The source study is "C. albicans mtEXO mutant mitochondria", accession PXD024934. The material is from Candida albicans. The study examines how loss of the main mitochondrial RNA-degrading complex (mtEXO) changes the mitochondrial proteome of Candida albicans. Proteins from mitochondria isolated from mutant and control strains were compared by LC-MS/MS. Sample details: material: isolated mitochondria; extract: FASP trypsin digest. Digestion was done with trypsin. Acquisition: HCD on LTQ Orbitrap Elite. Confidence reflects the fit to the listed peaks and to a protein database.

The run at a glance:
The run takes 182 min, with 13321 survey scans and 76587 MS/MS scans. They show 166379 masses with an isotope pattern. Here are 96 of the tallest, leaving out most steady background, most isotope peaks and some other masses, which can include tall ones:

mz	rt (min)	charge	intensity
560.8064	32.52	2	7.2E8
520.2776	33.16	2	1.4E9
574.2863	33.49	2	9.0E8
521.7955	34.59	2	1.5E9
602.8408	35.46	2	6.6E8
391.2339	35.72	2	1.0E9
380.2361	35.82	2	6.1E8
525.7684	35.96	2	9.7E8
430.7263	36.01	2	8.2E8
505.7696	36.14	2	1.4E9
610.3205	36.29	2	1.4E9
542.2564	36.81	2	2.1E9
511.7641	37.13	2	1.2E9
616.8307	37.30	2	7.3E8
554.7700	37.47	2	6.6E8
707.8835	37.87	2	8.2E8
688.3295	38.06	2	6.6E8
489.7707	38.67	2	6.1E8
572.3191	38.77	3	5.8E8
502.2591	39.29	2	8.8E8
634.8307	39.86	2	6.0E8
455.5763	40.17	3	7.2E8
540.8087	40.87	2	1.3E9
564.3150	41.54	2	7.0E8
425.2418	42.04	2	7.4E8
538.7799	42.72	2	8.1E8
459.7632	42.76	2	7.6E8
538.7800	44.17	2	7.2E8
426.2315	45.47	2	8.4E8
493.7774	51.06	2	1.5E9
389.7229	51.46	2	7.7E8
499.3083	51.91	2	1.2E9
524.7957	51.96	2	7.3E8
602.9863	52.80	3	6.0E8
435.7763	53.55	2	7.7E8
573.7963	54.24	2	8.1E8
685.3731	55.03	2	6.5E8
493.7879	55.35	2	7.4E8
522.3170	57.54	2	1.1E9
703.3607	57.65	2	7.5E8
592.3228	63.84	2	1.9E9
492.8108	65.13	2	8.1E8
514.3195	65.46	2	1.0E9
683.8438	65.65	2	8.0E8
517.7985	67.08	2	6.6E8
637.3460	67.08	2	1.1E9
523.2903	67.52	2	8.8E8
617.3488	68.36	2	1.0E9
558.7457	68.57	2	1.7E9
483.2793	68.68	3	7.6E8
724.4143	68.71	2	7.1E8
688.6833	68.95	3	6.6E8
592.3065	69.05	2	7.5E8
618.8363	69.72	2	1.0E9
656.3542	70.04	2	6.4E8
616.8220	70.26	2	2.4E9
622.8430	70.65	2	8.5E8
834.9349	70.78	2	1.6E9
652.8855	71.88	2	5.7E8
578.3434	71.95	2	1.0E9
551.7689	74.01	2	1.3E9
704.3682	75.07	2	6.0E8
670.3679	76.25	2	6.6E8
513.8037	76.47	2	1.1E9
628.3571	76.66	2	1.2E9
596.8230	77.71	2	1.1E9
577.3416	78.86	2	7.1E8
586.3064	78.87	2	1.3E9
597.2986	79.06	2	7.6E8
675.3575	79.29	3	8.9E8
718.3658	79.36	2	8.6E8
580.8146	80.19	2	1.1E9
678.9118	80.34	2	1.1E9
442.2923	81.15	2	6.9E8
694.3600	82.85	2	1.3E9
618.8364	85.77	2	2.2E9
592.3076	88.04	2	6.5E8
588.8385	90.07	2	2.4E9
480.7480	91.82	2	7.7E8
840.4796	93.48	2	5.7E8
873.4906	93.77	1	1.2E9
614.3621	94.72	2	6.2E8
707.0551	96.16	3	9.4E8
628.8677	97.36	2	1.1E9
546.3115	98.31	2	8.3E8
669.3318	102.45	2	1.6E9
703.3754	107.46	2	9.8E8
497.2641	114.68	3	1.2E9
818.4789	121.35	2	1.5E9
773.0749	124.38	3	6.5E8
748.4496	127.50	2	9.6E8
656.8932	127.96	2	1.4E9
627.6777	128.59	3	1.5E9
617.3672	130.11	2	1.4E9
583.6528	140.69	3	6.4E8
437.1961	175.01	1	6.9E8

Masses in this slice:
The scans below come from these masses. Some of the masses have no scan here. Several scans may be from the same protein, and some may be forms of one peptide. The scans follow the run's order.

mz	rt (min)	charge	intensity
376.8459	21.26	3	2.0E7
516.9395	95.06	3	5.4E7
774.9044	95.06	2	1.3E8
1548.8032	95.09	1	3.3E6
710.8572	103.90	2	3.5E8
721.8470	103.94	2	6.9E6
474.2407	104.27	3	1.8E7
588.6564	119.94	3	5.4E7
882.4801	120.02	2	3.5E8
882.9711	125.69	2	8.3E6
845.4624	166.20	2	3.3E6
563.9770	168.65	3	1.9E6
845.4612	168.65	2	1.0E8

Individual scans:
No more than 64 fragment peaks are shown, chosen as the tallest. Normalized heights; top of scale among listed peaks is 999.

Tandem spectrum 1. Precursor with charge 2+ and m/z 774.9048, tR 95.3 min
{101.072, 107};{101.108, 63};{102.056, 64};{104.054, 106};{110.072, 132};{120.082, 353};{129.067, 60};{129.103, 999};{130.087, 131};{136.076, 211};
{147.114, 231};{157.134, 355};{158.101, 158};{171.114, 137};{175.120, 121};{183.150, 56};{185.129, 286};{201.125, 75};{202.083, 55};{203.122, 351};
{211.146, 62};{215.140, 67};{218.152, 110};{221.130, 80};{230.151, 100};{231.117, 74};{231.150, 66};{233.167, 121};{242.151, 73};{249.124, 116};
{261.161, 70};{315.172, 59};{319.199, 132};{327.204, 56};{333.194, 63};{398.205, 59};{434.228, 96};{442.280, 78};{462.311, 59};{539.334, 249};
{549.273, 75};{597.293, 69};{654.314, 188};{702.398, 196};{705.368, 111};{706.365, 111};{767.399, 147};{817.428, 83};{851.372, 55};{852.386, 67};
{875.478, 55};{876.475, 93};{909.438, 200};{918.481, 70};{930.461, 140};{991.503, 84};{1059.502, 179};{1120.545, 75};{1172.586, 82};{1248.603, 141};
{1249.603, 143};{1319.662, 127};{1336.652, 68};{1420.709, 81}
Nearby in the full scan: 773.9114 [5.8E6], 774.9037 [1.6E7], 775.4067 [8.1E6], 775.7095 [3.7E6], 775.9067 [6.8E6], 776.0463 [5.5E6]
Possible sequences: {"KTFIEYLGYDTAK": "firm, 99%"}
Peaks accounted for:
{101.072, 107} ?;{101.108, 63} a1;{102.056, 64} imm. E;{104.054, 106} ?;{110.072, 132} ?;{120.082, 353} imm. F;{129.067, 60} ?;{129.103, 999} y1-H2O;{130.087, 131} y1-NH3;{136.076, 211} imm. Y;
{147.114, 231} y1;{157.134, 355} ?;{158.101, 158} ?;{171.114, 137} ?;{175.120, 121} ?;{183.150, 56} ?;{185.129, 286} ?;{201.125, 75} y2-NH3;{202.083, 55} ?;{203.122, 351} ?;
{211.146, 62} ?;{215.140, 67} ?;{218.152, 110} y2;{221.130, 80} ?;{230.151, 100} b2;{231.117, 74} ?;{231.150, 66} ?;{233.167, 121} ?;{242.151, 73} ?;{249.124, 116} ?;
{261.161, 70} ?;{315.172, 59} ?;{319.199, 132} y3;{327.204, 56} ?;{333.194, 63} ?;{398.205, 59} ?;{434.228, 96} y4;{442.280, 78} ?;{462.311, 59} ?;{539.334, 249} ?;
{549.273, 75} ?;{597.293, 69} y5;{654.314, 188} y6;{702.398, 196} ?;{705.368, 111} ?;{706.365, 111} ?;{767.399, 147} y7;{817.428, 83} ?;{851.372, 55} ?;{852.386, 67} ?;
{875.478, 55} ?;{876.475, 93} ?;{909.438, 200} ?;{918.481, 70} ?;{930.461, 140} y8;{991.503, 84} ?;{1059.502, 179} y9;{1120.545, 75} ?;{1172.586, 82} y10;{1248.603, 141} ?;
{1249.603, 143} ?;{1319.662, 127} y11;{1336.652, 68} ?;{1420.709, 81} y12

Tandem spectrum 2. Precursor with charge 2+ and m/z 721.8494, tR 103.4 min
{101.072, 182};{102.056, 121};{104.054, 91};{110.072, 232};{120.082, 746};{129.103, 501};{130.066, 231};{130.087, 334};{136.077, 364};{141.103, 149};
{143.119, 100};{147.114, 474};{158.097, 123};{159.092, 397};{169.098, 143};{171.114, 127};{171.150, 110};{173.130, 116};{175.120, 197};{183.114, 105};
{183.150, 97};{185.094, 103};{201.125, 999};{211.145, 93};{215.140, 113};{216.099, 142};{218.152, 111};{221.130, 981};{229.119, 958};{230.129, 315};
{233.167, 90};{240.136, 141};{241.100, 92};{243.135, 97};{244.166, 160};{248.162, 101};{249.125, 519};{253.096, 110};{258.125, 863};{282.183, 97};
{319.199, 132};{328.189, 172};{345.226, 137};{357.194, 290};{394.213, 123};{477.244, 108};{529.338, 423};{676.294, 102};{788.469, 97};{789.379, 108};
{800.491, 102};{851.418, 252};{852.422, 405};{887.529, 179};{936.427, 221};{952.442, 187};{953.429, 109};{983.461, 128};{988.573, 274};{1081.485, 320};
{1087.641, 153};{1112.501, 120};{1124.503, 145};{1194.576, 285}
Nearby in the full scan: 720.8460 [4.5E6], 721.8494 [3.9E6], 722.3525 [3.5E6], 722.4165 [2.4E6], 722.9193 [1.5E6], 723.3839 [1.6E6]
Relative to scan 1, this peptide measures about 106.11 Da lighter. The peaks in common include that scan's y1, y2 and y3.
Possible sequences: {"TFIEYLGYDTAK and a sodium ion in place of a proton (+21.982 Da), position not fixed by the fragments": "good, 90%"}
Peaks accounted for:
{101.072, 182} ?;{102.056, 121} imm. E;{104.054, 91} ?;{110.072, 232} ?;{120.082, 746} imm. F;{129.103, 501} y1-H2O;{130.066, 231} ?;{130.087, 334} y1-NH3;{136.077, 364} imm. Y;{141.103, 149} ?;
{143.119, 100} ?;{147.114, 474} y1;{158.097, 123} ?;{159.092, 397} ?;{169.098, 143} ?;{171.114, 127} ?;{171.150, 110} ?;{173.130, 116} ?;{175.120, 197} ?;{183.114, 105} ?;
{183.150, 97} ?;{185.094, 103} ?;{201.125, 999} y2-NH3;{211.145, 93} ?;{215.140, 113} ?;{216.099, 142} ?;{218.152, 111} y2;{221.130, 981} a2;{229.119, 958} ?;{230.129, 315} ?;
{233.167, 90} ?;{240.136, 141} ?;{241.100, 92} ?;{243.135, 97} ?;{244.166, 160} ?;{248.162, 101} ?;{249.125, 519} b2;{253.096, 110} ?;{258.125, 863} ?;{282.183, 97} ?;
{319.199, 132} y3;{328.189, 172} ?;{345.226, 137} ?;{357.194, 290} ?;{394.213, 123} ?;{477.244, 108} ?;{529.338, 423} ?;{676.294, 102} y6;{788.469, 97} ?;{789.379, 108} y7;
{800.491, 102} ?;{851.418, 252} ?;{852.422, 405} ?;{887.529, 179} ?;{936.427, 221} ?;{952.442, 187} y8;{953.429, 109} ?;{983.461, 128} ?;{988.573, 274} ?;{1081.485, 320} y9;
{1087.641, 153} ?;{1112.501, 120} ?;{1124.503, 145} b9;{1194.576, 285} y10

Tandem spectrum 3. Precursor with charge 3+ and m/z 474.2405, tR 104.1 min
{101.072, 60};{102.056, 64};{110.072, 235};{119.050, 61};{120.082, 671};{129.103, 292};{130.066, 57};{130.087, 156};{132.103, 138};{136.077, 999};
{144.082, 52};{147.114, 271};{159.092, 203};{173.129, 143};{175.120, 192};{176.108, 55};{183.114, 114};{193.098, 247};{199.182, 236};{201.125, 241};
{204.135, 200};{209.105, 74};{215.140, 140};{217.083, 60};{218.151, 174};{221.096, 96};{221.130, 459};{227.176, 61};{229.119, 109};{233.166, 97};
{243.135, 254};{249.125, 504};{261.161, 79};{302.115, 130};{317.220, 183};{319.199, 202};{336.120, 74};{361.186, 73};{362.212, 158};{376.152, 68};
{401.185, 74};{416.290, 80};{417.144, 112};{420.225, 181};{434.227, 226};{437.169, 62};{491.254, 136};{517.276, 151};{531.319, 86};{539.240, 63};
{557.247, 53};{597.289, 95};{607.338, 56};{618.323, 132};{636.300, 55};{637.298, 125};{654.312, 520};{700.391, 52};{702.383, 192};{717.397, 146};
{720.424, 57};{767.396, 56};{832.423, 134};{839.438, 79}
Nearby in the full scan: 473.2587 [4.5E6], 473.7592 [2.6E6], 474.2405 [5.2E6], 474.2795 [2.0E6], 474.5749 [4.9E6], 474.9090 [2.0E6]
Compared with scan 2, the neutral mass is about 21.98 Da lighter. Recurring here: that scan's b2, y1, y2 and y3.
Possible sequences: {"TFIEYLGYDTAK": "firm, 99%"}
Peaks accounted for:
{101.072, 60} ?;{102.056, 64} imm. E;{110.072, 235} ?;{119.050, 61} ?;{120.082, 671} imm. F;{129.103, 292} y1-H2O;{130.066, 57} ?;{130.087, 156} y1-NH3;{132.103, 138} ?;{136.077, 999} imm. Y;
{144.082, 52} ?;{147.114, 271} y1;{159.092, 203} ?;{173.129, 143} ?;{175.120, 192} ?;{176.108, 55} ?;{183.114, 114} ?;{193.098, 247} ?;{199.182, 236} ?;{201.125, 241} y2-NH3;
{204.135, 200} ?;{209.105, 74} y4-NH3++;{215.140, 140} int IE-CO;{217.083, 60} int DT;{218.151, 174} y2;{221.096, 96} ?;{221.130, 459} a2;{227.176, 61} ?;{229.119, 109} ?;{233.166, 97} int FI-CO;
{243.135, 254} int IE;{249.125, 504} b2;{261.161, 79} int FI;{302.115, 130} ?;{317.220, 183} ?;{319.199, 202} y3;{336.120, 74} int GYD;{361.186, 73} ?;{362.212, 158} b3;{376.152, 68} ?;
{401.185, 74} ?;{416.290, 80} ?;{417.144, 112} ?;{420.225, 181} ?;{434.227, 226} y4;{437.169, 62} int GYDT;{491.254, 136} b4;{517.276, 151} ?;{531.319, 86} ?;{539.240, 63} ?;
{557.247, 53} ?;{597.289, 95} y5;{607.338, 56} ?;{618.323, 132} ?;{636.300, 55} b5-H2O;{637.298, 125} ?;{654.312, 520} b5;{700.391, 52} ?;{702.383, 192} ?;{717.397, 146} ?;
{720.424, 57} ?;{767.396, 56} b6;{832.423, 134} ?;{839.438, 79} ?
Likely co-fragmented peptide: LDWDVLGK, charge 2, m/z 473.26; its peaks: 204.135 y2; 229.119 b2; 317.220 y3; 416.290 y4; 531.319 y5; 717.397 y6; 832.423 y7

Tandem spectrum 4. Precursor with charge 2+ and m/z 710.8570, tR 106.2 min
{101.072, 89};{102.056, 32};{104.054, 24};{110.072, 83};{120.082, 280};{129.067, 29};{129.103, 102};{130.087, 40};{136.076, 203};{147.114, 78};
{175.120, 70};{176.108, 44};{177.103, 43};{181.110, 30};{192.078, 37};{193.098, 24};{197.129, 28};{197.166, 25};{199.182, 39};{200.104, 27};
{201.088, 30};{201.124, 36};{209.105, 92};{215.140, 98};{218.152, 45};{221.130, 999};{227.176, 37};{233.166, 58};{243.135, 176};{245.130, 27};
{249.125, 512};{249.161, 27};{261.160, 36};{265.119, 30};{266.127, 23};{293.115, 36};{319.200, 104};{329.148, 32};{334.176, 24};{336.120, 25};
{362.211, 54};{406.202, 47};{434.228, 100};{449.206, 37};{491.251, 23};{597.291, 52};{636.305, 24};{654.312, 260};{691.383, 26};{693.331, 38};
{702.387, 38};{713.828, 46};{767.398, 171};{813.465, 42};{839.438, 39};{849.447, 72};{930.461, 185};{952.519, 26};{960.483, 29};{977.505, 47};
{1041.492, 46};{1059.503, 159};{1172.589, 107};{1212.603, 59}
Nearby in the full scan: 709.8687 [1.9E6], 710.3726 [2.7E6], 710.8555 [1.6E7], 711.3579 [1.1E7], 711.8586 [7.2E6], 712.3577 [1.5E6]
Same neutral mass as scan 3, at another charge, but 2 min later. Recurring here: that scan's b4, b5, b6, y1, y2, y3, y4 and y5.
Possible sequences: {"TFIEYLGYDTAK": "firm, 99%"}
Peaks accounted for:
{101.072, 89} ?;{102.056, 32} imm. E;{104.054, 24} ?;{110.072, 83} ?;{120.082, 280} imm. F;{129.067, 29} ?;{129.103, 102} y1-H2O;{130.087, 40} y1-NH3;{136.076, 203} imm. Y;{147.114, 78} y1;
{175.120, 70} ?;{176.108, 44} ?;{177.103, 43} ?;{181.110, 30} ?;{192.078, 37} ?;{193.098, 24} ?;{197.129, 28} ?;{197.166, 25} ?;{199.182, 39} ?;{200.104, 27} ?;
{201.088, 30} ?;{201.124, 36} y2-NH3;{209.105, 92} ?;{215.140, 98} int IE-CO;{218.152, 45} y2;{221.130, 999} a2;{227.176, 37} ?;{233.166, 58} int FI-CO;{243.135, 176} int IE;{245.130, 27} ?;
{249.125, 512} b2;{249.161, 27} ?;{261.160, 36} int FI;{265.119, 30} int EY-CO;{266.127, 23} ?;{293.115, 36} int EY;{319.200, 104} y3;{329.148, 32} ?;{334.176, 24} int YLG;{336.120, 25} int GYD;
{362.211, 54} b3;{406.202, 47} int IEY;{434.228, 100} y4;{449.206, 37} int LGYD;{491.251, 23} b4;{597.291, 52} y5;{636.305, 24} b5-H2O;{654.312, 260} b5;{691.383, 26} ?;{693.331, 38} ?;
{702.387, 38} ?;{713.828, 46} ?;{767.398, 171} b6;{813.465, 42} ?;{839.438, 39} ?;{849.447, 72} ?;{930.461, 185} y8;{952.519, 26} ?;{960.483, 29} ?;{977.505, 47} ?;
{1041.492, 46} y9-H2O;{1059.503, 159} y9;{1172.589, 107} y10;{1212.603, 59} ?

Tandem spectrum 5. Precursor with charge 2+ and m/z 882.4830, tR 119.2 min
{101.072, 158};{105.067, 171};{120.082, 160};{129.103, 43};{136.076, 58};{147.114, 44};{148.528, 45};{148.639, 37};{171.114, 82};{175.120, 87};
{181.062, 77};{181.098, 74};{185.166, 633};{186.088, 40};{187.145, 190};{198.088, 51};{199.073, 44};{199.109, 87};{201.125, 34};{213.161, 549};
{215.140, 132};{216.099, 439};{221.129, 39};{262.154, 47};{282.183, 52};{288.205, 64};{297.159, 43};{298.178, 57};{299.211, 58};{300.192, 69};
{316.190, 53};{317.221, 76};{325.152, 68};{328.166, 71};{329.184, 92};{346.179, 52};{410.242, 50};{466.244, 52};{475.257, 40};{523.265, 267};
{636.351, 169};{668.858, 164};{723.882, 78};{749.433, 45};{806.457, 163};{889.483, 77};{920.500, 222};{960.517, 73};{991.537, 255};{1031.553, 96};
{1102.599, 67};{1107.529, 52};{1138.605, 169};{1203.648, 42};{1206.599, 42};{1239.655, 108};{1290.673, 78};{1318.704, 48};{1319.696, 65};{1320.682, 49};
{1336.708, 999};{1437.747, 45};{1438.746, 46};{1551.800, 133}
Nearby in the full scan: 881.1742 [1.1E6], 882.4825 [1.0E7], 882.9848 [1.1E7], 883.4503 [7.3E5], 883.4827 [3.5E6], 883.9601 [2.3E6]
Possible sequences: {"LVSQPTFANGLIGGFSR": "firm, 99%"}
Peaks accounted for:
{101.072, 158} imm. Q;{105.067, 171} ?;{120.082, 160} imm. F;{129.103, 43} ?;{136.076, 58} ?;{147.114, 44} ?;{148.528, 45} ?;{148.639, 37} ?;{171.114, 82} int GL;{175.120, 87} y1;
{181.062, 77} ?;{181.098, 74} int PT-H2O;{185.166, 633} a2;{186.088, 40} int AN;{187.145, 190} ?;{198.088, 51} int SQ-H2O;{199.073, 44} ?;{199.109, 87} int PT;{201.125, 34} ?;{213.161, 549} b2;
{215.140, 132} ?;{216.099, 439} int SQ;{221.129, 39} ?;{262.154, 47} y2;{282.183, 52} b3-H2O;{288.205, 64} ?;{297.159, 43} ?;{298.178, 57} ?;{299.211, 58} ?;{300.192, 69} b3;
{316.190, 53} ?;{317.221, 76} ?;{325.152, 68} ?;{328.166, 71} int PTF-H2O;{329.184, 92} ?;{346.179, 52} int PTF;{410.242, 50} b4-H2O;{466.244, 52} y4;{475.257, 40} ?;{523.265, 267} y5;
{636.351, 169} y6;{668.858, 164} y13++;{723.882, 78} y14-H2O++;{749.433, 45} y7;{806.457, 163} y8;{889.483, 77} ?;{920.500, 222} y9;{960.517, 73} ?;{991.537, 255} y10;{1031.553, 96} ?;
{1102.599, 67} ?;{1107.529, 52} ?;{1138.605, 169} y11;{1203.648, 42} ?;{1206.599, 42} ?;{1239.655, 108} y12;{1290.673, 78} ?;{1318.704, 48} y13-H2O;{1319.696, 65} ?;{1320.682, 49} ?;
{1336.708, 999} y13;{1437.747, 45} ?;{1438.746, 46} ?;{1551.800, 133} y15

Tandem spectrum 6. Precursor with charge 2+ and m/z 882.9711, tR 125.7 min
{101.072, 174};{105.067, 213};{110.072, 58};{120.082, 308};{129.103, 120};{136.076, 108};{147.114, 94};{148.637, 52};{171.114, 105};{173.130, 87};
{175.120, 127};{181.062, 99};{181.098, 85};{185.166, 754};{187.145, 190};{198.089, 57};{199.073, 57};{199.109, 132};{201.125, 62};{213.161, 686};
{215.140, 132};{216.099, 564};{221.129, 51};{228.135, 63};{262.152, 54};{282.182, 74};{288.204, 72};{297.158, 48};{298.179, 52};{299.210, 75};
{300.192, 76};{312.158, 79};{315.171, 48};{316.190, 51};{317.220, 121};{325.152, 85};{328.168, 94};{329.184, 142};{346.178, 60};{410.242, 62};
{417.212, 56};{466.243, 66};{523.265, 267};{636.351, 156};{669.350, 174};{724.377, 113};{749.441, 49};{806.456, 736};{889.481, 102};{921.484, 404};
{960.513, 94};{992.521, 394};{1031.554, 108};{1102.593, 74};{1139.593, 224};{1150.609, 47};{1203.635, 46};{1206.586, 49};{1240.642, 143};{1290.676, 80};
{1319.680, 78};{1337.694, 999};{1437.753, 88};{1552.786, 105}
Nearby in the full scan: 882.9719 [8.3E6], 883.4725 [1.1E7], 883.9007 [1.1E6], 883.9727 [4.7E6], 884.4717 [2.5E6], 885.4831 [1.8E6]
Against scan 5, the neutral mass is about 0.98 Da heavier. Recurring here: scan 5's b3, y1, y2, y4, y5, y6, y7 and y8. Shifted by that mass: that scan's y9 to 921.484, y10 to 992.521, y11 to 1139.593, y12 to 1240.642, y13 to 1337.694.
Possible sequences: {"LVSQPTFAN[+0.9840]GLIGGFSR": "firm, 99%"}
Peaks accounted for:
{101.072, 174} imm. Q;{105.067, 213} ?;{110.072, 58} ?;{120.082, 308} imm. F;{129.103, 120} ?;{136.076, 108} ?;{147.114, 94} ?;{148.637, 52} ?;{171.114, 105} int GL;{173.130, 87} ?;
{175.120, 127} y1;{181.062, 99} ?;{181.098, 85} int PT-H2O;{185.166, 754} a2;{187.145, 190} ?;{198.089, 57} int SQ-H2O;{199.073, 57} ?;{199.109, 132} int PT;{201.125, 62} ?;{213.161, 686} b2;
{215.140, 132} ?;{216.099, 564} int SQ;{221.129, 51} ?;{228.135, 63} int IGG;{262.152, 54} y2;{282.182, 74} b3-H2O;{288.204, 72} ?;{297.158, 48} int VSQ-H2O;{298.179, 52} ?;{299.210, 75} ?;
{300.192, 76} b3;{312.158, 79} ?;{315.171, 48} int VSQ;{316.190, 51} ?;{317.220, 121} ?;{325.152, 85} ?;{328.168, 94} int PTF-H2O;{329.184, 142} ?;{346.178, 60} int PTF;{410.242, 62} b4-H2O;
{417.212, 56} ?;{466.243, 66} y4;{523.265, 267} y5;{636.351, 156} y6;{669.350, 174} y13++;{724.377, 113} y14-H2O++;{749.441, 49} y7;{806.456, 736} y8;{889.481, 102} ?;{921.484, 404} y9;
{960.513, 94} ?;{992.521, 394} y10;{1031.554, 108} ?;{1102.593, 74} ?;{1139.593, 224} y11;{1150.609, 47} ?;{1203.635, 46} ?;{1206.586, 49} ?;{1240.642, 143} y12;{1290.676, 80} ?;
{1319.680, 78} y13-H2O;{1337.694, 999} y13;{1437.753, 88} ?;{1552.786, 105} y15

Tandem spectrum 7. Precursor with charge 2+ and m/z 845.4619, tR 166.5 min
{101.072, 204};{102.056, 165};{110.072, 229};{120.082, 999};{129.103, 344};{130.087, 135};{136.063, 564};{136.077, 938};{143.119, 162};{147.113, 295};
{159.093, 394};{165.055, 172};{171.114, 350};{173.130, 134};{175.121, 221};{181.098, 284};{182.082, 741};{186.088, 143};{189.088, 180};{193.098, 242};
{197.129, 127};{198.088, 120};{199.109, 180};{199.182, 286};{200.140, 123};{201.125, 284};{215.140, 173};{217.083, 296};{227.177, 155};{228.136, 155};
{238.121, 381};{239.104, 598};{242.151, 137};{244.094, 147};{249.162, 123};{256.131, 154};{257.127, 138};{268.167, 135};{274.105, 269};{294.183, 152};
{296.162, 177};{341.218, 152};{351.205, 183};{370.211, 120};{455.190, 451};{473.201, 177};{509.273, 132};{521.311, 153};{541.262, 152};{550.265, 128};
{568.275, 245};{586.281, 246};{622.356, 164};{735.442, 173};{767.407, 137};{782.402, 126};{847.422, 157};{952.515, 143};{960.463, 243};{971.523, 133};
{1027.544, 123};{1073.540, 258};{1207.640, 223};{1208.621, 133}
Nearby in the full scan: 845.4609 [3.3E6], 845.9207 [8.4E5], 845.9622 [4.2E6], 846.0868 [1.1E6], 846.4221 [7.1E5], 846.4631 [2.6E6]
Possible sequences: {"SEGAGALLTGLGPTILGY": "good, 90%"}
Peaks accounted for:
{101.072, 204} ?;{102.056, 165} imm. E;{110.072, 229} ?;{120.082, 999} ?;{129.103, 344} ?;{130.087, 135} ?;{136.063, 564} ?;{136.077, 938} imm. Y;{143.119, 162} ?;{147.113, 295} ?;
{159.093, 394} ?;{165.055, 172} ?;{171.114, 350} ?;{173.130, 134} ?;{175.121, 221} ?;{181.098, 284} ?;{182.082, 741} y1;{186.088, 143} int GAG;{189.088, 180} a2;{193.098, 242} ?;
{197.129, 127} ?;{198.088, 120} ?;{199.109, 180} ?;{199.182, 286} ?;{200.140, 123} ?;{201.125, 284} ?;{215.140, 173} ?;{217.083, 296} b2;{227.177, 155} ?;{228.136, 155} int GLG;
{238.121, 381} int GPT-H2O;{239.104, 598} y2;{242.151, 137} int GAL;{244.094, 147} ?;{249.162, 123} ?;{256.131, 154} int GPT;{257.127, 138} int GAGA;{268.167, 135} int LGP;{274.105, 269} b3;{294.183, 152} ?;
{296.162, 177} ?;{341.218, 152} ?;{351.205, 183} ?;{370.211, 120} ?;{455.190, 451} b6-H2O;{473.201, 177} b6;{509.273, 132} ?;{521.311, 153} ?;{541.262, 152} ?;{550.265, 128} ?;
{568.275, 245} b7-H2O;{586.281, 246} b7;{622.356, 164} ?;{735.442, 173} ?;{767.407, 137} ?;{782.402, 126} b9-H2O;{847.422, 157} ?;{952.515, 143} b11-H2O;{960.463, 243} ?;{971.523, 133} ?;
{1027.544, 123} b12;{1073.540, 258} ?;{1207.640, 223} b14-H2O;{1208.621, 133} ?

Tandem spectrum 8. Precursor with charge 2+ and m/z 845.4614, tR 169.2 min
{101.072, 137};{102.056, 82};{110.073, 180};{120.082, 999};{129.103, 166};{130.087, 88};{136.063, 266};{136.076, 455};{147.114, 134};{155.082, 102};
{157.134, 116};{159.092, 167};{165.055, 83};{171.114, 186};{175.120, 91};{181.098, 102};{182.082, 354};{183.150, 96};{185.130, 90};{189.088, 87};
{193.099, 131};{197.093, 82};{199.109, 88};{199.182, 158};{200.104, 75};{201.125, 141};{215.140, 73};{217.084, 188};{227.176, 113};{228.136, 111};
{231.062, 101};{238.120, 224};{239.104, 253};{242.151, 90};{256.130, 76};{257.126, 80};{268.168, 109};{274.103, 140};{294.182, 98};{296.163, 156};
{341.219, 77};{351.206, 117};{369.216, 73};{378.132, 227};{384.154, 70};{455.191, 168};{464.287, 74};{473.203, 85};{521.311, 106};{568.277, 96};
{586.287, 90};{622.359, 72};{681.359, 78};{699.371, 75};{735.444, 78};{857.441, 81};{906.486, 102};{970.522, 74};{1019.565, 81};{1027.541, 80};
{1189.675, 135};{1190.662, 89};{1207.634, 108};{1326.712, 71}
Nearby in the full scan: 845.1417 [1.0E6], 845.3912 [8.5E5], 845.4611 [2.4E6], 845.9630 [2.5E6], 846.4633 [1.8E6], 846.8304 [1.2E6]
Same precursor as scan 7, but 3 min later. Shared peaks include scan 7's b2, b3, b6, b7, b12, y1 and y2.
Possible sequences: {"SEGAGALLTGLGPTILGY": "firm, 99%"}
Peaks accounted for:
{101.072, 137} ?;{102.056, 82} imm. E;{110.073, 180} ?;{120.082, 999} ?;{129.103, 166} ?;{130.087, 88} ?;{136.063, 266} ?;{136.076, 455} imm. Y;{147.114, 134} ?;{155.082, 102} ?;
{157.134, 116} ?;{159.092, 167} ?;{165.055, 83} ?;{171.114, 186} ?;{175.120, 91} ?;{181.098, 102} ?;{182.082, 354} y1;{183.150, 96} ?;{185.130, 90} ?;{189.088, 87} a2;
{193.099, 131} ?;{197.093, 82} ?;{199.109, 88} ?;{199.182, 158} ?;{200.104, 75} int AGA;{201.125, 141} ?;{215.140, 73} ?;{217.084, 188} b2;{227.176, 113} ?;{228.136, 111} int GLG;
{231.062, 101} ?;{238.120, 224} int GPT-H2O;{239.104, 253} y2;{242.151, 90} int GAL;{256.130, 76} int GPT;{257.126, 80} int GAGA;{268.168, 109} int LGP;{274.103, 140} b3;{294.182, 98} ?;{296.163, 156} ?;
{341.219, 77} ?;{351.206, 117} ?;{369.216, 73} int LGPT;{378.132, 227} ?;{384.154, 70} b5-H2O;{455.191, 168} b6-H2O;{464.287, 74} ?;{473.203, 85} b6;{521.311, 106} ?;{568.277, 96} b7-H2O;
{586.287, 90} b7;{622.359, 72} ?;{681.359, 78} b8-H2O;{699.371, 75} b8;{735.444, 78} ?;{857.441, 81} b10;{906.486, 102} ?;{970.522, 74} b11;{1019.565, 81} ?;{1027.541, 80} b12;
{1189.675, 135} ?;{1190.662, 89} ?;{1207.634, 108} b14-H2O;{1326.712, 71} ?

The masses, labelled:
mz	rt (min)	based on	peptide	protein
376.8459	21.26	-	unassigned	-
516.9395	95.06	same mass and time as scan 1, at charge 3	KTFIEYLGYDTAK	MIR1
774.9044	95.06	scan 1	KTFIEYLGYDTAK	MIR1
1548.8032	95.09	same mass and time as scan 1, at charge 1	KTFIEYLGYDTAK	MIR1
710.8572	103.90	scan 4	TFIEYLGYDTAK	MIR1
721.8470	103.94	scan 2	TFIEYLGYDTAK with a sodium ion in place of a proton (+21.982 Da) (unlocalised)	MIR1
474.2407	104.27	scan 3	TFIEYLGYDTAK	MIR1
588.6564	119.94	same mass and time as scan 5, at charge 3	LVSQPTFANGLIGGFSR	MIR1
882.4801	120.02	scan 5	LVSQPTFANGLIGGFSR	MIR1
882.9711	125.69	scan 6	LVSQPTFAN[+0.9840]GLIGGFSR	MIR1
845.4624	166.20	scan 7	SEGAGALLTGLGPTILGY	MIR1
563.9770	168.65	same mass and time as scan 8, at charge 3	SEGAGALLTGLGPTILGY	MIR1
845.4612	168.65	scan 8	SEGAGALLTGLGPTILGY	MIR1

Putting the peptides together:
- Scans 1, 2, 3, 4, 5, 6, 7 and 8: 4 peptides of Mitochondrial thiamine pyrophosphate carrier 1 (MIR1, Q5AP79). These scans cover residues 66-83, 99-111 and 143-159 of its 307 residues.